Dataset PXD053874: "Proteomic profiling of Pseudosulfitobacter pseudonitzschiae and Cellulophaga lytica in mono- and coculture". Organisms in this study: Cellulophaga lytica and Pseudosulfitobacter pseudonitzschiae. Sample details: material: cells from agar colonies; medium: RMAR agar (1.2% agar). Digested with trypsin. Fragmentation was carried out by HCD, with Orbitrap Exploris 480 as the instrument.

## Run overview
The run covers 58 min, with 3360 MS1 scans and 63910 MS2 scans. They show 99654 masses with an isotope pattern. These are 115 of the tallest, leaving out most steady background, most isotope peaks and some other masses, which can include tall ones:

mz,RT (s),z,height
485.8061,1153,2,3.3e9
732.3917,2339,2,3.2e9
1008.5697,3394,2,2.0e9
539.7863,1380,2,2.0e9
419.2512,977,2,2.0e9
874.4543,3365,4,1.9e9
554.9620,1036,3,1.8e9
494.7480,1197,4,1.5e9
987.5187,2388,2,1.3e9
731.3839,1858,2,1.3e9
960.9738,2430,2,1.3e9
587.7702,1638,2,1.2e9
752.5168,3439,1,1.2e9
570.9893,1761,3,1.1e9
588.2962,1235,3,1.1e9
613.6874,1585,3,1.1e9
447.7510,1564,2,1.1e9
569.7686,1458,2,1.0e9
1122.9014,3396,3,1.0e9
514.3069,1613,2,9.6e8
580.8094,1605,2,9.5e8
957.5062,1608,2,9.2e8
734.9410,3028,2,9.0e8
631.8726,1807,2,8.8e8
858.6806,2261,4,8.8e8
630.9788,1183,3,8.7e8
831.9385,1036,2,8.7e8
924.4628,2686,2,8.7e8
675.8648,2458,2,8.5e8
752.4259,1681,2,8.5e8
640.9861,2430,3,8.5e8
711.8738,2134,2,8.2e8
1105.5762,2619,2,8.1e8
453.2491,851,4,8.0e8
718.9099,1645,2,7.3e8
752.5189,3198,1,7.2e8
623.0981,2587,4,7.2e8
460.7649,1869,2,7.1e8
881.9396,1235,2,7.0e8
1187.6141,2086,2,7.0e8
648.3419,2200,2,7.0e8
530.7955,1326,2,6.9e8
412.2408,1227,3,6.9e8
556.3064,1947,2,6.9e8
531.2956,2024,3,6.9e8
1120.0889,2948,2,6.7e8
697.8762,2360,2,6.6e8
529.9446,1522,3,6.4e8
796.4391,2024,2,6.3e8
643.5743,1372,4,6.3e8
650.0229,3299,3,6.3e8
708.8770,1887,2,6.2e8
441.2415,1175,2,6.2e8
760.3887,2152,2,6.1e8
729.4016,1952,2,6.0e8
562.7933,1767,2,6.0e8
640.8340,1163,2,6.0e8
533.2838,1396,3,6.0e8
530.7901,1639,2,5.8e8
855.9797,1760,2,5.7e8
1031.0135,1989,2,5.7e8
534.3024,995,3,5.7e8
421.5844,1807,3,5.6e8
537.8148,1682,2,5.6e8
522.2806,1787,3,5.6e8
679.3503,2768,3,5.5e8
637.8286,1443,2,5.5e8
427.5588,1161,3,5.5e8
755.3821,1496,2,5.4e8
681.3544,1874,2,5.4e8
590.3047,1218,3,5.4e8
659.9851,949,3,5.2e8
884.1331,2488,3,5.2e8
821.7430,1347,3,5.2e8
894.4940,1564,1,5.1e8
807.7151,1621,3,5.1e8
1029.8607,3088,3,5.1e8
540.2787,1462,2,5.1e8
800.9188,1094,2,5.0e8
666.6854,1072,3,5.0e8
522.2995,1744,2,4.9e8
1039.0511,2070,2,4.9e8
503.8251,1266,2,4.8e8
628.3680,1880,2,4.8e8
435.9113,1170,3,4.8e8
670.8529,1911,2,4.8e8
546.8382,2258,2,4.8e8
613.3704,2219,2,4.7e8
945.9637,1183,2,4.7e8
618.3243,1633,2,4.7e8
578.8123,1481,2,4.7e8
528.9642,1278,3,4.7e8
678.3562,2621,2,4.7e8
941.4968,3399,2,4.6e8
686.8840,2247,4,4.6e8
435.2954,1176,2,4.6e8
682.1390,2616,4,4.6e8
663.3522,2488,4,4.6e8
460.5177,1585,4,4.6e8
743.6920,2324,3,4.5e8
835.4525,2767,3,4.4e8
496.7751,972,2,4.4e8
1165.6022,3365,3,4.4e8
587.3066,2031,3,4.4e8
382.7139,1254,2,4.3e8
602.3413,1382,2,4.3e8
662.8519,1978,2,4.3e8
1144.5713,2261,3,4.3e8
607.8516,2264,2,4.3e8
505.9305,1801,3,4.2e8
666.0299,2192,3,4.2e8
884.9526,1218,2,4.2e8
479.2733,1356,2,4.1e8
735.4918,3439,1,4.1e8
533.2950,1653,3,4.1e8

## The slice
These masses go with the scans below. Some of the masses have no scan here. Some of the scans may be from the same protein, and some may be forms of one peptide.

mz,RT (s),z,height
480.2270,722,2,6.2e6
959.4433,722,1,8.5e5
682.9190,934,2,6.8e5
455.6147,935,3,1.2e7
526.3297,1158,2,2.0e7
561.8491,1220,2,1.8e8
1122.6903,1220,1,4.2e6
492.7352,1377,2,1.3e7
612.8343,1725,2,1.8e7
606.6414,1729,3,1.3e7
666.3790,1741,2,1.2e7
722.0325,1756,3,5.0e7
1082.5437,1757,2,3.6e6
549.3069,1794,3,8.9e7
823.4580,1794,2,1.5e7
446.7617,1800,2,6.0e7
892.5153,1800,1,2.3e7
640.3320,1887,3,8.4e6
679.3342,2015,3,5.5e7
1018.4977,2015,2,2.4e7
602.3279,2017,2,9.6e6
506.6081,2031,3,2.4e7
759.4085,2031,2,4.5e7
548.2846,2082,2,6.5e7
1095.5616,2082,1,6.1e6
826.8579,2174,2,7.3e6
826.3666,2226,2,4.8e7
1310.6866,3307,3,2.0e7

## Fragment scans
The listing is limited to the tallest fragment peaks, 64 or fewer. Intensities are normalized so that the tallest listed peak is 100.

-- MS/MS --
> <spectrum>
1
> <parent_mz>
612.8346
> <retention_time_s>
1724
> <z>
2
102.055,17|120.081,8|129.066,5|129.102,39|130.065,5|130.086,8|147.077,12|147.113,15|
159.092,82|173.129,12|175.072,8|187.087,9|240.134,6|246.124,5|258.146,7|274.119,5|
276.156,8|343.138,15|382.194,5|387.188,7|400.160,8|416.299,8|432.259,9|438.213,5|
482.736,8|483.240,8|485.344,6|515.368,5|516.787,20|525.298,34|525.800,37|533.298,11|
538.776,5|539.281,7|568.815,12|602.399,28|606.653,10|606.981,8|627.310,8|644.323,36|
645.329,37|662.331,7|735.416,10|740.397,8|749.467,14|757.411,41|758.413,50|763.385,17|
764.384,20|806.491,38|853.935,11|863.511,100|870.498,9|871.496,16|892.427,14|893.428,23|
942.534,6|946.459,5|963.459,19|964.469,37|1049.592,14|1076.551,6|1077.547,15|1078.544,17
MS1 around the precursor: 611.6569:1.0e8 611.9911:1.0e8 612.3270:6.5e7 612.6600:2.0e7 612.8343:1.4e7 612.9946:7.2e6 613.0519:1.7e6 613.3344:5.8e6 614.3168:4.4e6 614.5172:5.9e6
Best candidate: SSWGGFSVLRK as its M+1 isotope (98%)
Source protein: Endothelin-converting enzyme 1 (Celly_1578, F0RA58)
Peak labels: y1 (147.113) | y3 (416.299) | y4 (515.368) | y5 (602.399) | y6 (749.467) | y7 (806.491) | y8 (863.511) | y8 2+ (432.259) | y9 (1049.592) | y9 2+ (525.298) | y10 2+ (568.815) | b2 (175.072) | b10 (1077.547) | b10 2+ (539.281) | y1-H2O (129.102) | y1-NH3 (130.086) | y9-NH3 2+ (516.787) | b3-H2O (343.138) | b4-H2O (400.160) | a2 (147.077) | internal SW-CO (246.124) | internal SW (274.119) | imm(F) (120.081) | imm(W) (159.092) | y9 2+ 13C (525.800) | b10 13C (1078.544)

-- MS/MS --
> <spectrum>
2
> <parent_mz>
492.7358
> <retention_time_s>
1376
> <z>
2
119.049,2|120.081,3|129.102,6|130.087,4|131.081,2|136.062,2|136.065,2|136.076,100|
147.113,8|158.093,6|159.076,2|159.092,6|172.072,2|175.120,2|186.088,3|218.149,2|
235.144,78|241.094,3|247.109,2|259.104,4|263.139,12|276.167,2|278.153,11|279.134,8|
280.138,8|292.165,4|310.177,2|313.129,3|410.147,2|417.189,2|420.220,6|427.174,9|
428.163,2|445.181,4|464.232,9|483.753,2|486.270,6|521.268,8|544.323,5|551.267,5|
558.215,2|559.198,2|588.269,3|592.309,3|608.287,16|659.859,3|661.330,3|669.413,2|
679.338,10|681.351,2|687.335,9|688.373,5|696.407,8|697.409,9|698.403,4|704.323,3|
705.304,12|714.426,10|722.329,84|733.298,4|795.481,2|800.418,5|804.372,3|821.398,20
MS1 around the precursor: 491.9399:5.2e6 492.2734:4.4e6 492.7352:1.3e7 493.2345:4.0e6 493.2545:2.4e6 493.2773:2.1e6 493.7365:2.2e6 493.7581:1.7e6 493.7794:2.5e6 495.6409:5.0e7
Best candidate: YVNGSWMK (99%)
Source protein: Endothelin-converting enzyme 1 (Celly_1578, F0RA58)
Peak labels: y1 (147.113) | y2 (278.153) | y3 (464.232) | y4 (551.267) | y5 (608.287) | y6 (722.329) | y7 (821.398) | b2 (263.139) | y1-H2O (129.102) | y1-NH3 (130.087) | y6-H2O (704.323) | y6-NH3 (705.304) | y7-NH3 (804.372) | a2 (235.144) | internal NG (172.072) | internal NGS-H2O (241.094) | internal NGS (259.104) | internal NGSW (445.181) | imm(Y) (136.076) | imm(W) (159.092)

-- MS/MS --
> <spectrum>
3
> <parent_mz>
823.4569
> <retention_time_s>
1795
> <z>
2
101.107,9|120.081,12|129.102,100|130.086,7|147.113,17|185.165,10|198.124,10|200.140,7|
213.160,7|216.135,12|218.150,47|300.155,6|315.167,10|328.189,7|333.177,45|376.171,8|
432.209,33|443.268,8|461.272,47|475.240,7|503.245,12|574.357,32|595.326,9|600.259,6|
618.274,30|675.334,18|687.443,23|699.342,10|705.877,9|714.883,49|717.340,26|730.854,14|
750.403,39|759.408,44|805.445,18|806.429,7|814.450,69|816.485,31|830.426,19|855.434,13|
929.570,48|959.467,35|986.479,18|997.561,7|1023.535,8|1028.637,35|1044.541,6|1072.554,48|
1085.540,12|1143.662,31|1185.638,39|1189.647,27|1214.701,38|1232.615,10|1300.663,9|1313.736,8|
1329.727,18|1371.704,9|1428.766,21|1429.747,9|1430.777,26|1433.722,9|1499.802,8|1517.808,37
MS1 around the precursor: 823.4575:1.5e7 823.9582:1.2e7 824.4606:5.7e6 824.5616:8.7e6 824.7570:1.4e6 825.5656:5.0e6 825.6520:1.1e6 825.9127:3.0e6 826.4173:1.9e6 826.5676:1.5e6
Best candidate: KSTDADVLEIIKDAK (99%)
Source protein: Endothelin-converting enzyme 1 (Celly_1578, F0RA58)
Peak labels: y1 (147.113) | y2 (218.150) | y3 (333.177) | y4 (461.272) | y5 (574.357) | y6 (687.443) | y7 (816.485) | y8 (929.570) | y9 (1028.637) | y10 (1143.662) | y11 (1214.701) | y12 (1329.727) | y13 (1430.777) | y14 (1517.808) | y14 2+ (759.408) | b2 (216.135) | b4 (432.209) | b5 (503.245) | b6 (618.274) | b7 (717.340) | b8 (830.426) | b9 (959.467) | b10 (1072.554) | b11 (1185.638) | b12 (1313.736) | b13 (1428.766) | b13 2+ (714.883) | b14 (1499.802) | b14 2+ (750.403) | y1-H2O (129.102) | y1-NH3 (130.086) | y2-H2O (200.140) | y3-H2O (315.167) | b2-H2O (198.124) | b3-NH3 (300.155) | b6-H2O (600.259) | b13-H2O 2+ (705.877) | a1 (101.107) | parent-H2O 2+ (814.450) | internal VL-CO (185.165) | internal VL (213.160) | internal DVL (328.189)

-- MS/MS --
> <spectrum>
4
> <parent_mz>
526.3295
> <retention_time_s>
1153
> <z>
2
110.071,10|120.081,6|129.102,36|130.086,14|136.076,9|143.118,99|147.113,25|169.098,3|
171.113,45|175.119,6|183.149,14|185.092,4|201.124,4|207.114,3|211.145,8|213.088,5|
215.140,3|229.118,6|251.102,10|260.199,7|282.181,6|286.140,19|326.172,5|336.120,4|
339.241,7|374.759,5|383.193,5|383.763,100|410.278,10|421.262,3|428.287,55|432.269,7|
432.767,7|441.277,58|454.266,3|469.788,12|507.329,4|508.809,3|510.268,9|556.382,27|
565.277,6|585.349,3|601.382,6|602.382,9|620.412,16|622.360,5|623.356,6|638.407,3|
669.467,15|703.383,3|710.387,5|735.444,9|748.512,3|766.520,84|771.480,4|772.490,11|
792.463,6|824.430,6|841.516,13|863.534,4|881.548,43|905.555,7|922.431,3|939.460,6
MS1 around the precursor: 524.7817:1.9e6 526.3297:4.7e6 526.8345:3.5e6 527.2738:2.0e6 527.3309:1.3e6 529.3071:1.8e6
Best candidate: GIDPIKPALK (99%)
Source protein: Endothelin-converting enzyme 1 (Celly_1578, F0RA58)
Peak labels: y1 (147.113) | y2 (260.199) | y4 (428.287) | y5 (556.382) | y6 (669.467) | y7 (766.520) | y7 2+ (383.763) | y8 (881.548) | y8 2+ (441.277) | b2 (171.113) | b3 (286.140) | b4 (383.193) | b8 (792.463) | b9 (905.555) | y1-H2O (129.102) | y1-NH3 (130.086) | y4-H2O (410.278) | y8-H2O (863.534) | y8-H2O 2+ (432.269) | y8-NH3 2+ (432.767) | a2 (143.118) | internal PA (169.098) | internal PI-CO (183.149) | internal DP-CO (185.092) | internal ID-CO (201.124) | internal PI (211.145) | internal DP (213.088) | internal ID (229.118) | internal PAL (282.181) | internal IDP (326.172) | internal PIK (339.241) | internal DPIK (454.266) | internal PIKPA (507.329) | internal PIKPAL (620.412)

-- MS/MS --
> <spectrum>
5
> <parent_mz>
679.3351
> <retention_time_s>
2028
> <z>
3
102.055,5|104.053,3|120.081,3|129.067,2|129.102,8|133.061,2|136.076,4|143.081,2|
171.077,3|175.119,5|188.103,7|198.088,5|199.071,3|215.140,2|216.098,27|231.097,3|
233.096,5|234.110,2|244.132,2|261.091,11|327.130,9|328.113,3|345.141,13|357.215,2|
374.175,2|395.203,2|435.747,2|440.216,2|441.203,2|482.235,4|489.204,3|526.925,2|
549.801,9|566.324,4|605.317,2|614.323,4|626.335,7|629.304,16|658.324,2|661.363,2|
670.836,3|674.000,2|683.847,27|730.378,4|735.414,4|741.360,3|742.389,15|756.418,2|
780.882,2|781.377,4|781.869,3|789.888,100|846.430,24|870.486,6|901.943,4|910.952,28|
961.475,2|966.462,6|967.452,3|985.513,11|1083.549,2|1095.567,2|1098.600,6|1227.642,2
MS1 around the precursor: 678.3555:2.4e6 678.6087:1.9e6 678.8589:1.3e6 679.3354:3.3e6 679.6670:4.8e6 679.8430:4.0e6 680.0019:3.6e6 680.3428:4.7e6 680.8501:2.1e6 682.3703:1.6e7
Best candidate: NTEIPDDRSSWGGFSVLR (99%)
Source protein: Endothelin-converting enzyme 1 (Celly_1578, F0RA58)
Peak labels: y1 (175.119) | y7 (735.414) | y10 (1095.567) | y11 2+ (626.335) | y12 2+ (683.847) | y13 2+ (741.360) | y14 2+ (789.888) | y15 2+ (846.430) | y16 2+ (910.952) | y17 2+ (961.475) | b2 (216.098) | b3 (345.141) | y6-NH3 (661.363) | y14-H2O 2+ (780.882) | y14-NH3 2+ (781.377) | y16-H2O 2+ (901.943) | b2-H2O (198.088) | b2-NH3 (199.071) | b3-H2O (327.130) | b3-NH3 (328.113) | b4-H2O (440.216) | b4-NH3 (441.203) | a2 (188.103) | internal TE (231.097) | imm(E) (102.055) | imm(F) (120.081)

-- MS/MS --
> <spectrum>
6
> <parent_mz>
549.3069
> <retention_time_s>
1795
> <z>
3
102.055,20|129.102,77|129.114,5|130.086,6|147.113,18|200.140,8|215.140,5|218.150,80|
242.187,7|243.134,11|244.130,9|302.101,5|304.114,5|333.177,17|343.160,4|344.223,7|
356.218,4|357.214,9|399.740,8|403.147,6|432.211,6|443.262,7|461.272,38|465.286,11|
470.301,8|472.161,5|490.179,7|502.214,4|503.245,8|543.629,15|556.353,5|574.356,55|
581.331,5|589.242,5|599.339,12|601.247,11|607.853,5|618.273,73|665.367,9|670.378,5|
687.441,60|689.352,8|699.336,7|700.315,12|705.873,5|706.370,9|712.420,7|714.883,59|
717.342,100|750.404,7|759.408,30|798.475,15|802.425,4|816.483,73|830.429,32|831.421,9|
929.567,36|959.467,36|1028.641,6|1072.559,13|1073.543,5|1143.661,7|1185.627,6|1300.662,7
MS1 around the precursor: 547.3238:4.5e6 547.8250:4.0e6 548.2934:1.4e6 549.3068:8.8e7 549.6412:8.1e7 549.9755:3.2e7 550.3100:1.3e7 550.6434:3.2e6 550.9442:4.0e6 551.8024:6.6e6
The same neutral mass as scan 3, at another charge and at about the same time. The peaks in common include that scan's y4, y5, y6, y7, y8, y9, y10 and y14 2+.
Best candidate: KSTDADVLEIIKDAK (99%)
Source protein: Endothelin-converting enzyme 1 (Celly_1578, F0RA58)
Peak labels: y1 (147.113) | y2 (218.150) | y3 (333.177) | y4 (461.272) | y5 (574.356) | y6 (687.441) | y6 2+ (344.223) | y7 (816.483) | y8 (929.567) | y8 2+ (465.286) | y9 (1028.641) | y10 (1143.661) | y11 2+ (607.853) | y12 2+ (665.367) | y14 2+ (759.408) | b4 (432.211) | b5 (503.245) | b6 (618.273) | b7 (717.342) | b8 (830.429) | b9 (959.467) | b10 (1072.559) | b11 (1185.627) | b13 2+ (714.883) | b14 2+ (750.404) | y1-H2O (129.102) | y1-NH3 (130.086) | y2-H2O (200.140) | y4-H2O (443.262) | y7-H2O (798.475) | y7-H2O 2+ (399.740) | y11-NH3 2+ (599.339) | b6-NH3 (601.247) | b7-H2O (699.336) | b7-NH3 (700.315) | b13-H2O 2+ (705.873) | b13-NH3 2+ (706.370) | a8 (802.425) | parent-NH3 3+ (543.629) | internal LE-CO (215.140) | internal IK (242.187) | internal LE (243.134) | internal KD (244.130) | internal DAD (302.101) | internal STD (304.114) | internal LEI (356.218) | internal IKD (357.214) | internal TDAD (403.147) | internal IIKD (470.301) | imm(E) (102.055)

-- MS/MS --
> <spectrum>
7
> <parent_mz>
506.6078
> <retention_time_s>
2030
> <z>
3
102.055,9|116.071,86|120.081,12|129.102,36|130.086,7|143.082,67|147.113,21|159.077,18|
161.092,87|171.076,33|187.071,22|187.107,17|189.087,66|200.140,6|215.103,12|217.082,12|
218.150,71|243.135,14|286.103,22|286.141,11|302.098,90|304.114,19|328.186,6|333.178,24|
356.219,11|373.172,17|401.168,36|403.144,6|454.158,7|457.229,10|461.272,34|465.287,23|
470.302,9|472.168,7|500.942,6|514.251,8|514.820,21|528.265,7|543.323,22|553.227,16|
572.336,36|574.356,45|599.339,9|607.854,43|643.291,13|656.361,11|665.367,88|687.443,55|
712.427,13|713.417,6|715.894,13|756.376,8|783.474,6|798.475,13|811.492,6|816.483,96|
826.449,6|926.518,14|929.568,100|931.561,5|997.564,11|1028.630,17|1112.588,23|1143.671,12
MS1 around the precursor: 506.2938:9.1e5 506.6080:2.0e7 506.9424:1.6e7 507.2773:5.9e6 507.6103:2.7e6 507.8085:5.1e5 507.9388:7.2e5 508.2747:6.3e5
Relative to scan 6, the neutral mass is about 128.10 Da lighter. Shared peaks include that scan's y6, y7, y8, y8 2+, y9, y10, y11 2+ and y12 2+. Moved by the same mass: scan 6's b4 to 304.114 (b3 here).
Best candidate: STDADVLEIIKDAK (99%)
Source protein: Endothelin-converting enzyme 1 (Celly_1578, F0RA58)
Peak labels: y1 (147.113) | y2 (218.150) | y3 (333.178) | y4 (461.272) | y5 (574.356) | y6 (687.443) | y7 (816.483) | y8 (929.568) | y8 2+ (465.287) | y9 (1028.630) | y9 2+ (514.820) | y10 (1143.671) | y10 2+ (572.336) | y11 2+ (607.854) | y12 2+ (665.367) | y13 2+ (715.894) | b2 (189.087) | b3 (304.114) | y1-H2O (129.102) | y1-NH3 (130.086) | y2-H2O (200.140) | y7-H2O (798.475) | y11-NH3 2+ (599.339) | y12-H2O 2+ (656.361) | b2-H2O (171.076) | b3-H2O (286.103) | b5-H2O (472.168) | a2 (161.092) | internal DA-CO (159.077) | internal DA (187.071) | internal DV-CO (187.107) | internal DV (215.103) | internal TD (217.082) | internal LE (243.135) | internal ADV (286.141) | internal DAD (302.098) | internal DVL (328.186) | internal LEI (356.219) | internal DADV (401.168) | internal TDAD (403.144) | internal DVLE (457.229) | imm(E) (102.055)

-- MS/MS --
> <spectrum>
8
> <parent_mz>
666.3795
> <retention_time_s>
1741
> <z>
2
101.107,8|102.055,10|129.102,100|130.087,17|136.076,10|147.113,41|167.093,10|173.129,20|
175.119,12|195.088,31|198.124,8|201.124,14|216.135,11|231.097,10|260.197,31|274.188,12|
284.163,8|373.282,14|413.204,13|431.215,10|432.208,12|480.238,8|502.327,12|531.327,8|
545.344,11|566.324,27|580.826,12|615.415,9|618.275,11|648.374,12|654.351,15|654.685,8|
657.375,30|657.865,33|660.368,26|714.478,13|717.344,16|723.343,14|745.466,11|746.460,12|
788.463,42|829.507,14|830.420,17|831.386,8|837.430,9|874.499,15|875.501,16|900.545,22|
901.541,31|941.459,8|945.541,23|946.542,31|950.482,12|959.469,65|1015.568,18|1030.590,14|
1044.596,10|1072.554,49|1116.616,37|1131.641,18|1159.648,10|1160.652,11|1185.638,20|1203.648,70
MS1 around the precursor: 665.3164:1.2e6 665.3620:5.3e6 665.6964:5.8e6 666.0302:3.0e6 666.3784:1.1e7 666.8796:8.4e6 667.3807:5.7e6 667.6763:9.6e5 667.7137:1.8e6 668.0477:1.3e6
Relative to scan 6, the neutral mass is about 314.15 Da lighter. Recurring here: scan 6's b4, b6, b7, b8, b9, b10, b11 and y1. Moved by the same mass: scan 6's y5 to 260.197 (y2 here), y6 to 373.282 (y3 here), y7 to 502.327 (y4 here), y8 to 615.415 (y5 here), y9 to 714.478 (y6 here).
Best candidate: KSTDADVLEIIK (99%)
Source protein: Endothelin-converting enzyme 1 (Celly_1578, F0RA58)
Peak labels: y1 (147.113) | y2 (260.197) | y3 (373.282) | y4 (502.327) | y5 (615.415) | y6 (714.478) | y7 (829.507) | y8 (900.545) | y9 (1015.568) | y10 (1116.616) | y11 (1203.648) | b2 (216.135) | b4 (432.208) | b6 (618.275) | b7 (717.344) | b8 (830.420) | b9 (959.469) | b9 2+ (480.238) | b10 (1072.554) | b11 (1185.638) | y1-H2O (129.102) | y1-NH3 (130.087) | b2-H2O (198.124) | b9-H2O (941.459) | a1 (101.107) | parent-H2O 2+ (657.375) | parent-NH3 2+ (657.865) | imm(E) (102.055)
Probable second peptide in the scan: GHGQITEINVAETLKEVR, 3+, precursor 665.36. Ions: y1 (175.119) | b2 (195.088) | y2 (274.188) | y4 (531.327) | b7 (723.343) | y7 (874.499) | y8 (945.541)

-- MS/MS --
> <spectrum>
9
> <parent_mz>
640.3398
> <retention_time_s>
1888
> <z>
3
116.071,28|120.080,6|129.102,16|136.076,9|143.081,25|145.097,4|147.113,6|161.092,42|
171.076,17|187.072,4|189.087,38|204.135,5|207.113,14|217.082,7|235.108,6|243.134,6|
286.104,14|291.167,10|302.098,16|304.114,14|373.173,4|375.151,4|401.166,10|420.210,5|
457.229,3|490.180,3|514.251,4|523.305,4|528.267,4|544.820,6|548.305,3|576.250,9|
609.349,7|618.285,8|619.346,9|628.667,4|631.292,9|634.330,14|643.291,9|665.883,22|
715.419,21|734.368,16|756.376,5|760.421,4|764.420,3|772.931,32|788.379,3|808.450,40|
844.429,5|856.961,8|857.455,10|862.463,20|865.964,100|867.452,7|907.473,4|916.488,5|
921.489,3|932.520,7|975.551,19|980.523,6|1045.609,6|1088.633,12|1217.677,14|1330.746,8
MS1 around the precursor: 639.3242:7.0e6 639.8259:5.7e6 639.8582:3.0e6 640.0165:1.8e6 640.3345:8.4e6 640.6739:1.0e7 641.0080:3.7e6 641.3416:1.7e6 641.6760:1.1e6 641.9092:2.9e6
Relative to scan 7, this peptide measures about 401.20 Da heavier. Recurring here: scan 7's b2, b3 and y1. Moved by the same mass: that scan's y2 to 619.346 (y6 here), y3 to 734.368 (y7 here), y4 to 862.463 (y8 here), y5 to 975.551 (y9 here), y6 to 1088.633 (y10 here).
Best candidate: STDADVLEIIKDAKESGK (99%)
Source protein: Endothelin-converting enzyme 1 (Celly_1578, F0RA58)
Peak labels: y1 (147.113) | y2 (204.135) | y3 (291.167) | y4 (420.210) | y5 (548.305) | y6 (619.346) | y7 (734.368) | y8 (862.463) | y9 (975.551) | y10 (1088.633) | y10 2+ (544.820) | y11 (1217.677) | y12 (1330.746) | y12 2+ (665.883) | y13 2+ (715.419) | y14 2+ (772.931) | y15 2+ (808.450) | y16 2+ (865.964) | y17 2+ (916.488) | b2 (189.087) | b3 (304.114) | b4 (375.151) | b5 (490.180) | y1-H2O (129.102) | y14-NH3 2+ (764.420) | y16-H2O 2+ (856.961) | y16-NH3 2+ (857.455) | y17-H2O 2+ (907.473) | b2-H2O (171.076) | b3-H2O (286.104) | a2 (161.092) | parent-H2O 3+ (634.330) | internal DA (187.072) | internal TD (217.082) | internal LE (243.134) | internal DAD (302.098) | internal DADV (401.166) | internal DVLE (457.229)

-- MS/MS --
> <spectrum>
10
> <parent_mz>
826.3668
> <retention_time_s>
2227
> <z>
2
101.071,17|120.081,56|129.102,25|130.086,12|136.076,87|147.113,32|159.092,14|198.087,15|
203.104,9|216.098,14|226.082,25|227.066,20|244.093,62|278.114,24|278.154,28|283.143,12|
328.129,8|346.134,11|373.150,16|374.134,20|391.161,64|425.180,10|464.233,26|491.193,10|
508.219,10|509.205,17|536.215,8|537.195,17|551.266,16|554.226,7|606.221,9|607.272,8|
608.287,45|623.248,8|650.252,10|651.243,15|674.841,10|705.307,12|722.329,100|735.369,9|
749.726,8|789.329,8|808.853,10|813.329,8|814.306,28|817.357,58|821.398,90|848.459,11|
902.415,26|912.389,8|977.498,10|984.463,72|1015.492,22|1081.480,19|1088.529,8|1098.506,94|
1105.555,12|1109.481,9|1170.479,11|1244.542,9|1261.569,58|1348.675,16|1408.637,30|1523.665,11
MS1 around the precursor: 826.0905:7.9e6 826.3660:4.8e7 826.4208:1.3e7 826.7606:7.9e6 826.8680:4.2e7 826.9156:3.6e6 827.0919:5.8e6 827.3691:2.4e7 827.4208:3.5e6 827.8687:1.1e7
Relative to scan 2, this peptide measures about 667.26 Da heavier. Recurring here: that scan's y1, y2, y3, y4, y5, y6 and y7.
Best candidate: QDFYNYVNGSWMK (99%)
Source protein: Endothelin-converting enzyme 1 (Celly_1578, F0RA58)
Peak labels: y1 (147.113) | y2 (278.154) | y3 (464.233) | y4 (551.266) | y5 (608.287) | y6 (722.329) | y7 (821.398) | y8 (984.463) | y9 (1098.506) | y10 (1261.569) | y11 (1408.637) | y12 (1523.665) | b2 (244.093) | b3 (391.161) | b4 (554.226) | y1-H2O (129.102) | y1-NH3 (130.086) | y6-NH3 (705.307) | y9-NH3 (1081.480) | y10-NH3 (1244.542) | b2-H2O (226.082) | b2-NH3 (227.066) | b3-H2O (373.150) | b3-NH3 (374.134) | b4-H2O (536.215) | b4-NH3 (537.195) | b5-H2O (650.252) | b5-NH3 (651.243) | b6-H2O (813.329) | b6-NH3 (814.306) | b7-H2O (912.389) | b10-H2O (1170.479) | a1 (101.071) | a2 (216.098) | parent-H2O 2+ (817.357) | internal YN (278.114) | internal FYN (425.180) | imm(F) (120.081) | imm(Y) (136.076) | imm(W) (159.092)
Probable second peptide in the scan: TEDGKEEIIIGSVQELKEEMAK, 3+, precursor 826.09. Ions: y6 (735.369) | b7 (789.329) | y7 (848.459) | b8 (902.415) | y8 (977.498) | b9 (1015.492) | y9 (1105.555) | y12 (1348.675)

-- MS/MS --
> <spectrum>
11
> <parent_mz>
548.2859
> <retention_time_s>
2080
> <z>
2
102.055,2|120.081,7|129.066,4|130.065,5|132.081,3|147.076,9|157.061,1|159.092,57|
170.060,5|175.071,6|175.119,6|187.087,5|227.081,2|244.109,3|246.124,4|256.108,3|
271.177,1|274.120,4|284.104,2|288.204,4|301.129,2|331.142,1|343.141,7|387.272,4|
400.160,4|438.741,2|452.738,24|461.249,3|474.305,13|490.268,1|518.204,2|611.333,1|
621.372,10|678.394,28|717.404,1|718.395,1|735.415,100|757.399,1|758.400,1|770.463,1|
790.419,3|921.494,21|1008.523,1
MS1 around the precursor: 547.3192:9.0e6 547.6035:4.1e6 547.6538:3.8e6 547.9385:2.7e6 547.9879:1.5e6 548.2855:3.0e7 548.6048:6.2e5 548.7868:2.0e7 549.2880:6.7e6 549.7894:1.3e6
Best candidate: SSWGGFSVLR (99%)
Source protein: Endothelin-converting enzyme 1 (Celly_1578, F0RA58)
Peak labels: y1 (175.119) | y2 (288.204) | y3 (387.272) | y4 (474.305) | y5 (621.372) | y6 (678.394) | y7 (735.415) | y8 (921.494) | y8 2+ (461.249) | y9 (1008.523) | b2 (175.071) | y2-NH3 (271.177) | y7-H2O (717.404) | y7-NH3 (718.395) | y8-NH3 2+ (452.738) | b2-H2O (157.061) | b3-H2O (343.141) | b4-H2O (400.160) | a2 (147.076) | internal WG (244.109) | internal SW-CO (246.124) | internal SW-H2O (256.108) | internal SW (274.120) | internal WGG (301.129) | internal SWG (331.142) | imm(F) (120.081) | imm(W) (159.092)

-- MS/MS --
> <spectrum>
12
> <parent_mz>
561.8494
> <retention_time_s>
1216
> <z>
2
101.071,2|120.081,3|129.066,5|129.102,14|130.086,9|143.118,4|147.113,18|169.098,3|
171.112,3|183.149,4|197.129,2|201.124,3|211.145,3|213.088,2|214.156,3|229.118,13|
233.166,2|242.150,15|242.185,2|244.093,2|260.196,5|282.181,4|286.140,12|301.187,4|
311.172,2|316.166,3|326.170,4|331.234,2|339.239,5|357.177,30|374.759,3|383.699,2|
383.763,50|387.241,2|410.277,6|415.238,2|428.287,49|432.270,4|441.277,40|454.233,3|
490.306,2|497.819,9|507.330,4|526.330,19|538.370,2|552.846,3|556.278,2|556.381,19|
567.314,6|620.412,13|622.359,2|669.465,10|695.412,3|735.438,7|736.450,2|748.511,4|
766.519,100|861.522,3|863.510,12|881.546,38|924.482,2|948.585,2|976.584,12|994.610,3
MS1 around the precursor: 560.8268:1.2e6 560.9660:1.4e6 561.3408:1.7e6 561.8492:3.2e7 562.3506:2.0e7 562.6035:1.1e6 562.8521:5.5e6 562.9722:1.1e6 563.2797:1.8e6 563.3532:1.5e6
Compared with scan 4, the neutral mass is about 71.04 Da heavier. The peaks in common include scan 4's y2, y4, y5, y6, y7, y7 2+, y8 and y8 2+. Moved by the same mass: scan 4's b2 to 242.150 (b3 here), b3 to 357.177 (b4 here), b4 to 454.233 (b5 here), b9 to 976.584 (b10 here).
Best candidate: AGIDPIKPALK (99%)
Source protein: Endothelin-converting enzyme 1 (Celly_1578, F0RA58)
Peak labels: y1 (147.113) | y2 (260.196) | y3 (331.234) | y4 (428.287) | y5 (556.381) | y6 (669.465) | y7 (766.519) | y7 2+ (383.763) | y8 (881.546) | y8 2+ (441.277) | y9 2+ (497.819) | y10 2+ (526.330) | b2 (129.066) | b3 (242.150) | b4 (357.177) | b5 (454.233) | b6 (567.314) | b7 (695.412) | b10 (976.584) | y1-H2O (129.102) | y1-NH3 (130.086) | y2-H2O (242.185) | y4-H2O (410.277) | y8-H2O 2+ (432.270) | a2 (101.071) | a3 (214.156) | a10 (948.585) | parent-H2O 2+ (552.846) | internal GI-CO (143.118) | internal PA (169.098) | internal GI (171.112) | internal PI-CO (183.149) | internal ID-CO (201.124) | internal PI (211.145) | internal DP (213.088) | internal ID (229.118) | internal PAL (282.181) | internal GID (286.140) | internal IDP (326.170) | internal PIK (339.239) | internal PIKPA (507.330) | internal PIKPAL (620.412)

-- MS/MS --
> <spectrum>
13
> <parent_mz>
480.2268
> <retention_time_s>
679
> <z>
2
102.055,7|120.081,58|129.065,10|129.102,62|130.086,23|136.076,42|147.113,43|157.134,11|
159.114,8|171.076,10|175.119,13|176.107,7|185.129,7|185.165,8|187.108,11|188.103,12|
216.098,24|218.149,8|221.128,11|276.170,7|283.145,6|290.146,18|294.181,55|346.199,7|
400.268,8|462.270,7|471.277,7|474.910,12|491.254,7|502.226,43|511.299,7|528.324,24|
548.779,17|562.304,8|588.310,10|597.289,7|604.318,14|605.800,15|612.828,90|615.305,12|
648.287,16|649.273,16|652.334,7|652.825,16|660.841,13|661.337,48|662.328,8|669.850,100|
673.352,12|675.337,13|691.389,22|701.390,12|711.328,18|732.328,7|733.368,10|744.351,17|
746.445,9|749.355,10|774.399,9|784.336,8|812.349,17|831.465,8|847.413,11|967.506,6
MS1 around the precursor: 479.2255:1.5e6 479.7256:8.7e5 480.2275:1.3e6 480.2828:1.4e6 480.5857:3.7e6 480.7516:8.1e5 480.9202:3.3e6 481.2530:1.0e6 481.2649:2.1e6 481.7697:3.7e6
Best candidate: NTEIPDDR (90%)
Source protein: Endothelin-converting enzyme 1 (Celly_1578, F0RA58)
Peak labels: y1 (175.119) | y2 (290.146) | y4 (502.226) | y5 (615.305) | y6 (744.351) | b2 (216.098) | a2 (188.103) | imm(E) (102.055)
Probable second peptide in the scan: TNTRFEYQRPK, 3+, precursor 480.59. Ions: y1 (147.113) | y3 (400.268) | y4 (528.324) | y5 (691.389) | b6 (749.355) | y7 (967.506)

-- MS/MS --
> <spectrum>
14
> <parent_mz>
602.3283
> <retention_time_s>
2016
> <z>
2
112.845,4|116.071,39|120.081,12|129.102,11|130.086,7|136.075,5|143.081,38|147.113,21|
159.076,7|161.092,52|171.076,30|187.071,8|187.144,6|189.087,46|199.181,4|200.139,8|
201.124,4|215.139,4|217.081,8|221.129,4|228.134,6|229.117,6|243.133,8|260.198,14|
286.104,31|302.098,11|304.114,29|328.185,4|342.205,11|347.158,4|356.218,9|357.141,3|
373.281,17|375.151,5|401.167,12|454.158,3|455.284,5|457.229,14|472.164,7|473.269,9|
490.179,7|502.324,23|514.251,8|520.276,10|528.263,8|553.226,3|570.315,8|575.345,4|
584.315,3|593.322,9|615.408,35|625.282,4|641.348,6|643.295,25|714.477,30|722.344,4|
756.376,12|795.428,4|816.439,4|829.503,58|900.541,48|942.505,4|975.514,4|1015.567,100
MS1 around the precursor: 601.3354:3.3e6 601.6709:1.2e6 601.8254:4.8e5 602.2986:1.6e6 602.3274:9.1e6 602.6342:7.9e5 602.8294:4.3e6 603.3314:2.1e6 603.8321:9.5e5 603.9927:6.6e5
Compared with scan 8, the neutral mass is about 128.10 Da lighter. The peaks in common include that scan's y2, y3, y4, y5, y6, y7, y8 and y9. Shifted by that mass: scan 8's b4 to 304.114 (b3 here), b6 to 490.179 (b5 here).
Best candidate: STDADVLEIIK (99%)
Source protein: Endothelin-converting enzyme 1 (Celly_1578, F0RA58)
Peak labels: y1 (147.113) | y2 (260.198) | y3 (373.281) | y4 (502.324) | y5 (615.408) | y6 (714.477) | y7 (829.503) | y8 (900.541) | y9 (1015.567) | b2 (189.087) | b3 (304.114) | b4 (375.151) | b5 (490.179) | y1-H2O (129.102) | y1-NH3 (130.086) | b2-H2O (171.076) | b3-H2O (286.104) | b4-H2O (357.141) | b5-H2O (472.164) | a2 (161.092) | a4 (347.158) | parent-H2O 2+ (593.322) | internal DA-CO (159.076) | internal DA (187.071) | internal LE-CO (215.139) | internal TD (217.081) | internal LE (243.133) | internal DAD (302.098) | internal DVL (328.185) | internal VLE (342.205) | internal LEI (356.218) | internal DADV (401.167) | internal VLEI (455.284) | internal DVLE (457.229)

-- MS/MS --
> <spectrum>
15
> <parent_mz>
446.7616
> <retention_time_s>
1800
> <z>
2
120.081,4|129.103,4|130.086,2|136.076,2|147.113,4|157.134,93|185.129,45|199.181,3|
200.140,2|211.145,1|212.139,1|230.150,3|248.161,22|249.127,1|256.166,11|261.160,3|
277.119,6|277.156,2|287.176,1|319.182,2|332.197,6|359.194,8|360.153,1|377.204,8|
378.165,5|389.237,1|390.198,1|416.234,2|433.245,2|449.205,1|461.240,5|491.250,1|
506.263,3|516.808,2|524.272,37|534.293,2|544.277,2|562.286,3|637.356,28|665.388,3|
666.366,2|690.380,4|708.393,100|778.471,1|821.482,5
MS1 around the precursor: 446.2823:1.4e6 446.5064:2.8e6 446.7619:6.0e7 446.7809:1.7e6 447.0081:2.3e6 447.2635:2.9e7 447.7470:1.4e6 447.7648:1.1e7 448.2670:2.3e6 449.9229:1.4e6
Best candidate: ALAIFETK (99%)
Source protein: Endothelin-converting enzyme 1 (Celly_1578, F0RA58)
Peak labels: y1 (147.113) | y2 (248.161) | y3 (377.204) | y4 (524.272) | y5 (637.356) | y5 2+ (319.182) | y6 (708.393) | y7 (821.482) | b2 (185.129) | b3 (256.166) | y1-H2O (129.103) | y1-NH3 (130.086) | y2-H2O (230.150) | y3-H2O (359.194) | y4-H2O (506.263) | y6-H2O (690.380) | a2 (157.134) | internal IF (261.160) | internal FE (277.119) | internal AIF (332.197) | internal FET-H2O (360.153) | internal FET (378.165) | internal AIFE (461.240) | internal IFET (491.250) | imm(F) (120.081)

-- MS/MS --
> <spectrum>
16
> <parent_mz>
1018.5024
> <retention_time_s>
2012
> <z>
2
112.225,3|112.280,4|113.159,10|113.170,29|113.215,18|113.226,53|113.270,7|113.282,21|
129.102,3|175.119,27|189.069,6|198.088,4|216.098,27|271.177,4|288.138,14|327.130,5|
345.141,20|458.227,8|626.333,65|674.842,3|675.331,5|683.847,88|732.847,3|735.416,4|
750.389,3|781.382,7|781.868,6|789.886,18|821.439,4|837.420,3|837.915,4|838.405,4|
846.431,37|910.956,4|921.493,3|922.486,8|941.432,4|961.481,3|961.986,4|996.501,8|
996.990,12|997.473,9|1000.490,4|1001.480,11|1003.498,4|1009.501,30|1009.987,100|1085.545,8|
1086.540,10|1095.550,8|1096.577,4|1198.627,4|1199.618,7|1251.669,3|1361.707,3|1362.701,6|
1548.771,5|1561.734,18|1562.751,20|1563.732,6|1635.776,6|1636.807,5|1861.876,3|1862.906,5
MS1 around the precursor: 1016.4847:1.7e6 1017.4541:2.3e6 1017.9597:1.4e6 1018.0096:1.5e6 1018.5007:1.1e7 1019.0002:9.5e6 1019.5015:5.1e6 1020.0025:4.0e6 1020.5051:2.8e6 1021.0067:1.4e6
The same neutral mass as scan 5, at another charge and at about the same time. Shared peaks include scan 5's y7, y10, y11 2+, y12 2+, y14 2+, y15 2+, y16 2+ and y17 2+.
Best candidate: NTEIPDDRSSWGGFSVLR (99%)
Source protein: Endothelin-converting enzyme 1 (Celly_1578, F0RA58)
Peak labels: y1 (175.119) | y7 (735.416) | y8 (921.493) | y10 (1095.550) | y11 (1251.669) | y11 2+ (626.333) | y12 2+ (683.847) | y14 2+ (789.886) | y15 2+ (846.431) | y16 2+ (910.956) | y17 2+ (961.481) | b2 (216.098) | b3 (345.141) | b4 (458.227) | b8 (941.432) | b17 (1861.876) | y2-NH3 (271.177) | y12-H2O 2+ (674.842) | y12-NH3 2+ (675.331) | y13-NH3 2+ (732.847) | y14-NH3 (1561.734) | y14-NH3 2+ (781.382) | y15-H2O 2+ (837.420) | y15-NH3 2+ (837.915) | b2-H2O (198.088) | b3-H2O (327.130) | parent-H2O 2+ (1009.501) | parent-NH3 2+ (1009.987) | y17 2+ 13C (961.986)

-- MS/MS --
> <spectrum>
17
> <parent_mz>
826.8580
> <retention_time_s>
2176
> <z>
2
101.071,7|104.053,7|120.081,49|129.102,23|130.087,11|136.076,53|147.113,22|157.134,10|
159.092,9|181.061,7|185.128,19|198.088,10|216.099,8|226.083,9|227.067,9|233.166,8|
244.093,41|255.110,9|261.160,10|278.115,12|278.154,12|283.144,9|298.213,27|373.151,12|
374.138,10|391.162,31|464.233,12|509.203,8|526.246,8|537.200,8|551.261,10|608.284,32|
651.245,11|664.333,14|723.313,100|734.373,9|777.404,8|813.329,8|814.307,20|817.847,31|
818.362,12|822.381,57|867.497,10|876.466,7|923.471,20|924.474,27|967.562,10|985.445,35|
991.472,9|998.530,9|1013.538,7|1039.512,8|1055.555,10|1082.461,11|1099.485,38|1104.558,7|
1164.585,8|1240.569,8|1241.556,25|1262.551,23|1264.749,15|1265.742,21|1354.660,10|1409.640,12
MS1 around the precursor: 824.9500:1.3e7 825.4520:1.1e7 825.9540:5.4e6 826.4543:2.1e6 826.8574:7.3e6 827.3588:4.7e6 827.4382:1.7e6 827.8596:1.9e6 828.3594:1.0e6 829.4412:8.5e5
Compared with scan 10, the neutral mass is about 0.98 Da heavier. Recurring here: that scan's b2, b3, y1, y2, y3, y4 and y5. Shifted by that mass: scan 10's y6 to 723.313, y7 to 822.381, y8 to 985.445, y9 to 1099.485, y10 to 1262.551.
Best candidate: QDFYNYVN[+0.9840]GSWMK (99%)
Source protein: Endothelin-converting enzyme 1 (Celly_1578, F0RA58)
Peak labels: y1 (147.113) | y2 (278.154) | y3 (464.233) | y4 (551.261) | y5 (608.284) | y6 (723.313) | y7 (822.381) | y8 (985.445) | y9 (1099.485) | y10 (1262.551) | b2 (244.093) | b3 (391.162) | y1-H2O (129.102) | y1-NH3 (130.087) | y9-NH3 (1082.461) | b2-H2O (226.083) | b2-NH3 (227.067) | b3-H2O (373.151) | b3-NH3 (374.138) | b4-NH3 (537.200) | b5-NH3 (651.245) | b6-NH3 (814.307) | a1 (101.071) | a2 (216.099) | parent-H2O 2+ (817.847) | internal YN (278.115) | imm(M) (104.053) | imm(F) (120.081) | imm(Y) (136.076) | imm(W) (159.092)

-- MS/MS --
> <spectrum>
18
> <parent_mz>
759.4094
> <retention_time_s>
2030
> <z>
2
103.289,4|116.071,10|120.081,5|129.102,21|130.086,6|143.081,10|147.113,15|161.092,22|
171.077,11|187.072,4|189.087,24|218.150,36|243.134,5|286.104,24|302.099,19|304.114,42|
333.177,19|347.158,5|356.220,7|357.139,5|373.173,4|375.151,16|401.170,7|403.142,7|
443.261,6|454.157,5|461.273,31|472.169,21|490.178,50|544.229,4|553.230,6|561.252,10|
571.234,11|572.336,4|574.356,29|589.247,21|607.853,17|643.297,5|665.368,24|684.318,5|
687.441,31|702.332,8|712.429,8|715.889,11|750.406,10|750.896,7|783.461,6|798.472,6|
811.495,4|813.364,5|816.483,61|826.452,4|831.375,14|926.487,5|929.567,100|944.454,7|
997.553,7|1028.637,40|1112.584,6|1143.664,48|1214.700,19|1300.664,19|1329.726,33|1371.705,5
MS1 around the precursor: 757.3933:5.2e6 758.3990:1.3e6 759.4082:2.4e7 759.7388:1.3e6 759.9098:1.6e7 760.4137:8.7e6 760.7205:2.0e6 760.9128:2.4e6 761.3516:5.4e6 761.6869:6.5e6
The same neutral mass as scan 7, in a different charge state and at about the same time. The peaks in common include scan 7's y7, y8, y9, y10, y10 2+, y11 2+, y12 2+ and y13 2+.
Best candidate: STDADVLEIIKDAK (99%)
Source protein: Endothelin-converting enzyme 1 (Celly_1578, F0RA58)
Peak labels: y1 (147.113) | y2 (218.150) | y3 (333.177) | y4 (461.273) | y5 (574.356) | y6 (687.441) | y7 (816.483) | y8 (929.567) | y9 (1028.637) | y10 (1143.664) | y10 2+ (572.336) | y11 (1214.700) | y11 2+ (607.853) | y12 (1329.726) | y12 2+ (665.368) | y13 2+ (715.889) | b2 (189.087) | b3 (304.114) | b4 (375.151) | b5 (490.178) | b6 (589.247) | b7 (702.332) | b8 (831.375) | b9 (944.454) | b12 (1300.664) | b13 (1371.705) | y1-H2O (129.102) | y1-NH3 (130.086) | y4-H2O (443.261) | y7-H2O (798.472) | b2-H2O (171.077) | b3-H2O (286.104) | b4-H2O (357.139) | b5-H2O (472.169) | b6-H2O (571.234) | b7-H2O (684.318) | b8-H2O (813.364) | a2 (161.092) | a4 (347.158) | a6 (561.252) | parent-H2O 2+ (750.406) | parent-NH3 2+ (750.896) | internal DA (187.072) | internal LE (243.134) | internal DAD (302.099) | internal LEI (356.220) | internal DADV (401.170)

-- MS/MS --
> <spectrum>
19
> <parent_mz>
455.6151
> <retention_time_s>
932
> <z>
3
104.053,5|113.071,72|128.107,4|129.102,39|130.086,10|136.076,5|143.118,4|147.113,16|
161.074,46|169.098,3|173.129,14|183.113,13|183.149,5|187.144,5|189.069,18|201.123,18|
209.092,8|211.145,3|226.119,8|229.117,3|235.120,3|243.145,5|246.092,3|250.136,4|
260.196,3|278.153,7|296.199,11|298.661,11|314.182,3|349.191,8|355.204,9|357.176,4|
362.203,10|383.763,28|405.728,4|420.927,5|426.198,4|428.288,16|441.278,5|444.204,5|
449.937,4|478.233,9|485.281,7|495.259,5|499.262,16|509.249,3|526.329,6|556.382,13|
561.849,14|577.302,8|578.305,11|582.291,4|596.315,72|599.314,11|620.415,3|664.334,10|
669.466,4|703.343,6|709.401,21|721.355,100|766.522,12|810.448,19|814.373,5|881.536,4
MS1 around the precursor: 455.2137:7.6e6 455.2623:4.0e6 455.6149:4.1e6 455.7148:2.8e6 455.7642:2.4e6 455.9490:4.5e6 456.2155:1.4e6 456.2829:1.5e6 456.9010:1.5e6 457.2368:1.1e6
Relative to scan 12, the neutral mass is about 242.14 Da heavier. Shared peaks include scan 12's y4, y5, y6, y7, y7 2+, y8, y8 2+ and y10 2+. Moved by the same mass: scan 12's b4 to 599.314 (b6 here).
Best candidate: NKAGIDPIKPALK (99%)
Source protein: Endothelin-converting enzyme 1 (Celly_1578, F0RA58)
Peak labels: y1 (147.113) | y2 (260.196) | y4 (428.288) | y5 (556.382) | y6 (669.466) | y7 (766.522) | y7 2+ (383.763) | y8 (881.536) | y8 2+ (441.278) | y10 2+ (526.329) | y11 2+ (561.849) | b2 (243.145) | b3 (314.182) | b6 (599.314) | y1-H2O (129.102) | y1-NH3 (130.086) | b2-NH3 (226.119) | b2-H2O 2+ (113.071) | b6-NH3 (582.291) | parent-NH3 3+ (449.937) | internal AGID (357.176) | internal PIKPAL (620.415)
Probable second peptide in the scan: GMGSVEAMK, 2+, precursor 455.21. Ions: b2 (189.069) | b3 (246.092) | y2 (278.153) | y3 (349.191) | y4 (478.233) | y5 (577.302) | y6 (664.334) | y7 (721.355)

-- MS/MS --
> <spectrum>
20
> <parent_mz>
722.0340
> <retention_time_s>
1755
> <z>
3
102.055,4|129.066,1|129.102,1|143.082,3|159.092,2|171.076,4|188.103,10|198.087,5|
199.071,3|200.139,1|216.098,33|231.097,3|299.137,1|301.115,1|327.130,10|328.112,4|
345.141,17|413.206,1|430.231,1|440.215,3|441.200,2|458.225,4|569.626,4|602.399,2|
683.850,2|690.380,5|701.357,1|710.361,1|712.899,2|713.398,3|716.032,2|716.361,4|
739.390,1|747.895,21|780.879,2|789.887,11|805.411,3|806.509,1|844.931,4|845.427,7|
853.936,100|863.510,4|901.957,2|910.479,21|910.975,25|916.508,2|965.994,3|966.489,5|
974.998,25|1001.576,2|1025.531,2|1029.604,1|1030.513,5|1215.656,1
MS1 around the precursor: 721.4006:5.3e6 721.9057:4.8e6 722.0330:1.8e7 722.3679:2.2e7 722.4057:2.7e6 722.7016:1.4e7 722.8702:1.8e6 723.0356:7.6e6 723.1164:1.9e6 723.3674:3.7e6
Against scan 16, this peptide measures about 128.09 Da heavier. The peaks in common include that scan's b2, b3 and b4. Shifted by that mass, divided by the ion's charge: scan 16's y7 to 863.510 (y8 here), y11 2+ to 690.380 (y12 2+ here), y12 2+ to 747.895 (y13 2+ here), y14 2+ to 853.936 (y15 2+ here), y15 2+ to 910.479 (y16 2+ here).
Best candidate: NTEIPDDRSSWGGFSVLRK (99%)
Source protein: Endothelin-converting enzyme 1 (Celly_1578, F0RA58)
Peak labels: y5 (602.399) | y8 (863.510) | y12 2+ (690.380) | y13 2+ (747.895) | y14 2+ (805.411) | y15 2+ (853.936) | y16 2+ (910.479) | y17 2+ (974.998) | y18 2+ (1025.531) | b2 (216.098) | b3 (345.141) | b4 (458.225) | y1-H2O (129.102) | y3-NH3 2+ (200.139) | y15-H2O 2+ (844.931) | y15-NH3 2+ (845.427) | y16-NH3 2+ (901.957) | y17-H2O 2+ (965.994) | y17-NH3 2+ (966.489) | b2-H2O (198.087) | b2-NH3 (199.071) | b3-H2O (327.130) | b3-NH3 (328.112) | b4-H2O (440.215) | b4-NH3 (441.200) | a2 (188.103) | a4 (430.231) | parent-H2O 3+ (716.032) | parent-NH3 3+ (716.361) | internal TE (231.097) | imm(E) (102.055) | imm(W) (159.092) | y16 2+ 13C (910.975)

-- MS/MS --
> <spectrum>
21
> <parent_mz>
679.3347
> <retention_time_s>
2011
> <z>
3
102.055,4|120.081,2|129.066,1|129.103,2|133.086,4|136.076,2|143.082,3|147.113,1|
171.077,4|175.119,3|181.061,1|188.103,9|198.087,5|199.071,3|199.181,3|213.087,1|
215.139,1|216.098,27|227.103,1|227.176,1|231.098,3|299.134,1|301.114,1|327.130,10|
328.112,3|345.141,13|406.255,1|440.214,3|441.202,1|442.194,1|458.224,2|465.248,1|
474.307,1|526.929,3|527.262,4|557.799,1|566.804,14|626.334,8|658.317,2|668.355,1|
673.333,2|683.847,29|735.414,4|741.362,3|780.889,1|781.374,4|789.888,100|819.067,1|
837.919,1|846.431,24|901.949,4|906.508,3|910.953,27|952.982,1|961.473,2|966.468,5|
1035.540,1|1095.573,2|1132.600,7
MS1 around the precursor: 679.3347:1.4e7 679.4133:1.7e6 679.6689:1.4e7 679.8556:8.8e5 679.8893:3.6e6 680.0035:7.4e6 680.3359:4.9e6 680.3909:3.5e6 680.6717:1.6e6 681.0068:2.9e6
Same precursor as scan 5 and at about the same time. Recurring here: that scan's y7, y11 2+, y12 2+, y13 2+, y14 2+, y15 2+, y16 2+ and y17 2+.
Best candidate: NTEIPDDRSSWGGFSVLR (99%)
Source protein: Endothelin-converting enzyme 1 (Celly_1578, F0RA58)
Peak labels: y1 (175.119) | y4 (474.307) | y7 (735.414) | y11 2+ (626.334) | y12 2+ (683.847) | y13 2+ (741.362) | y14 2+ (789.888) | y15 2+ (846.431) | y16 2+ (910.953) | y17 2+ (961.473) | b2 (216.098) | b3 (345.141) | b4 (458.224) | y14-H2O 2+ (780.889) | y14-NH3 2+ (781.374) | y15-NH3 2+ (837.919) | y16-H2O 2+ (901.949) | b2-H2O (198.087) | b2-NH3 (199.071) | b3-H2O (327.130) | b3-NH3 (328.112) | b4-H2O (440.214) | b4-NH3 (441.202) | a2 (188.103) | parent-H2O 3+ (673.333) | internal PD (213.087) | internal TE (231.098) | imm(E) (102.055) | imm(F) (120.081)

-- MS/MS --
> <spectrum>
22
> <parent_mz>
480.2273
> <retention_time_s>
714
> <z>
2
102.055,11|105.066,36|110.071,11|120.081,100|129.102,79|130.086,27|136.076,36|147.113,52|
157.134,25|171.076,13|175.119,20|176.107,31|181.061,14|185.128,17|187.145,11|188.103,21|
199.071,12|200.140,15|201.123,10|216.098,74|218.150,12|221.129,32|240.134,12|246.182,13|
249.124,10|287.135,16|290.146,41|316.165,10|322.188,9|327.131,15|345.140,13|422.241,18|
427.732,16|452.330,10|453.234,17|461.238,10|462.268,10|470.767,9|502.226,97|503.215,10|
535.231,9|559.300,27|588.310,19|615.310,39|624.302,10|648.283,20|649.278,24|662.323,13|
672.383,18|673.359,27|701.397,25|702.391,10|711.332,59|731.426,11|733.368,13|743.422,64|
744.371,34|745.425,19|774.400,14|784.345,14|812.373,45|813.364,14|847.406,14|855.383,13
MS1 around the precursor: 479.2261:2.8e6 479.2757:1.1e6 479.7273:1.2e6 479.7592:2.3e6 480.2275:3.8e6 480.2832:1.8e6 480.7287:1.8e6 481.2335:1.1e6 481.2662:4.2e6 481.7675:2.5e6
The same precursor as scan 13. Recurring here: scan 13's b2, y1, y2, y4 and y5.
Best candidate: NTEIPDDR (95%)
Source protein: Endothelin-converting enzyme 1 (Celly_1578, F0RA58)
Peak labels: y1 (175.119) | y2 (290.146) | y4 (502.226) | y5 (615.310) | b2 (216.098) | b3 (345.140) | b2-NH3 (199.071) | b3-H2O (327.131) | a2 (188.103) | imm(E) (102.055)
Probable second peptide in the scan: SQALHAGFK, 2+, precursor 479.76. Ions: y1 (147.113) | b3 (287.135) | y4 (422.241) | y5 (559.300) | y6 (672.383) | y7 (743.422)

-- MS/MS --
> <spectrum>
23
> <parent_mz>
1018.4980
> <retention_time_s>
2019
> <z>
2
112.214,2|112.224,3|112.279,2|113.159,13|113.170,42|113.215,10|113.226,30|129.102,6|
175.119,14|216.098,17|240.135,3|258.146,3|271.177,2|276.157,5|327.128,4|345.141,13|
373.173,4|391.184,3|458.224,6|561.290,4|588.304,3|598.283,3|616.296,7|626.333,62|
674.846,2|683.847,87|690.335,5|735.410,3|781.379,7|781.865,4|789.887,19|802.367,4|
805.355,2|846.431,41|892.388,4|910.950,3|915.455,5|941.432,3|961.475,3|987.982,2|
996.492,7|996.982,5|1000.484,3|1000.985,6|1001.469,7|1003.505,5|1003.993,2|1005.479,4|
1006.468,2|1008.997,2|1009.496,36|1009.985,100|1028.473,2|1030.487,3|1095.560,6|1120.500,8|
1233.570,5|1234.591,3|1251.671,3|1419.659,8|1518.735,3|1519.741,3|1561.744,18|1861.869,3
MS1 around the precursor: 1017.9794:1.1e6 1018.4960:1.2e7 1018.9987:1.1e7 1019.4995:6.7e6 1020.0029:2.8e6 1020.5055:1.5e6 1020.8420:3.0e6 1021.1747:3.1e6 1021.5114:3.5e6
The same neutral mass as scan 21, in a different charge state and at about the same time. Recurring here: scan 21's y1, y7, y11 2+, y12 2+, y14 2+, y15 2+, y16 2+ and y17 2+.
Best candidate: NTEIPDDRSSWGGFSVLR (99%)
Source protein: Endothelin-converting enzyme 1 (Celly_1578, F0RA58)
Peak labels: y1 (175.119) | y7 (735.410) | y10 (1095.560) | y11 (1251.671) | y11 2+ (626.333) | y12 2+ (683.847) | y14 2+ (789.887) | y15 2+ (846.431) | y16 2+ (910.950) | y17 2+ (961.475) | b2 (216.098) | b3 (345.141) | b4 (458.224) | b8 (941.432) | b9 (1028.473) | b17 (1861.869) | y2-NH3 (271.177) | y12-H2O 2+ (674.846) | y14-NH3 (1561.744) | y14-NH3 2+ (781.379) | b3-H2O (327.128) | parent-H2O 2+ (1009.496) | parent-NH3 2+ (1009.985)

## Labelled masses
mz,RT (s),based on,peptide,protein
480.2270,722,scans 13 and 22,NTEIPDDR,Endothelin-converting enzyme 1 (F0RA58)
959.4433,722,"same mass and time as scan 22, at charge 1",NTEIPDDR,Endothelin-converting enzyme 1 (F0RA58)
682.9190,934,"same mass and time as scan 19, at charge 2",NKAGIDPIKPALK,Endothelin-converting enzyme 1 (F0RA58)
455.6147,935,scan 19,NKAGIDPIKPALK,Endothelin-converting enzyme 1 (F0RA58)
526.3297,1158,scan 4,GIDPIKPALK,Endothelin-converting enzyme 1 (F0RA58)
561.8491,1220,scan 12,AGIDPIKPALK,Endothelin-converting enzyme 1 (F0RA58)
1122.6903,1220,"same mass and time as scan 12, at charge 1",AGIDPIKPALK,Endothelin-converting enzyme 1 (F0RA58)
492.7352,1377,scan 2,YVNGSWMK,Endothelin-converting enzyme 1 (F0RA58)
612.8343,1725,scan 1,SSWGGFSVLRK as its M+1 isotope,Endothelin-converting enzyme 1 (F0RA58)
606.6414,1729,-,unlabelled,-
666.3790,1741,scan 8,KSTDADVLEIIK,Endothelin-converting enzyme 1 (F0RA58)
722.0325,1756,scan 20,NTEIPDDRSSWGGFSVLRK,Endothelin-converting enzyme 1 (F0RA58)
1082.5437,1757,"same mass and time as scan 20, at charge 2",NTEIPDDRSSWGGFSVLRK,Endothelin-converting enzyme 1 (F0RA58)
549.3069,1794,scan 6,KSTDADVLEIIKDAK,Endothelin-converting enzyme 1 (F0RA58)
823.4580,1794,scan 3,KSTDADVLEIIKDAK,Endothelin-converting enzyme 1 (F0RA58)
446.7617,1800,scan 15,ALAIFETK,Endothelin-converting enzyme 1 (F0RA58)
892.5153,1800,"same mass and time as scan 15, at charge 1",ALAIFETK,Endothelin-converting enzyme 1 (F0RA58)
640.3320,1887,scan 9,STDADVLEIIKDAKESGK,Endothelin-converting enzyme 1 (F0RA58)
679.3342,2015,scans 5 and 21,NTEIPDDRSSWGGFSVLR,Endothelin-converting enzyme 1 (F0RA58)
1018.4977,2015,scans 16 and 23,NTEIPDDRSSWGGFSVLR,Endothelin-converting enzyme 1 (F0RA58)
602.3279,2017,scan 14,STDADVLEIIK,Endothelin-converting enzyme 1 (F0RA58)
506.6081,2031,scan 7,STDADVLEIIKDAK,Endothelin-converting enzyme 1 (F0RA58)
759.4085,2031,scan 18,STDADVLEIIKDAK,Endothelin-converting enzyme 1 (F0RA58)
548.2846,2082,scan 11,SSWGGFSVLR,Endothelin-converting enzyme 1 (F0RA58)
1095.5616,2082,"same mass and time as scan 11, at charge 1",SSWGGFSVLR,Endothelin-converting enzyme 1 (F0RA58)
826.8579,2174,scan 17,QDFYNYVN[+0.9840]GSWMK,Endothelin-converting enzyme 1 (F0RA58)
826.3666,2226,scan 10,QDFYNYVNGSWMK,Endothelin-converting enzyme 1 (F0RA58)
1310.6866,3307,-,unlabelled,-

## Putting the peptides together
- Scans 1, 2, 3, 4, 5, 6, 7, 8, 9, 10, 11, 12, 13, 14, 15, 16, 17, 18, 19, 20, 21, 22 and 23: 16 peptides of Endothelin-converting enzyme 1 (Celly_1578, F0RA58). These scans cover residues 58-107, 117-124 and 131-143 of its 694 residues.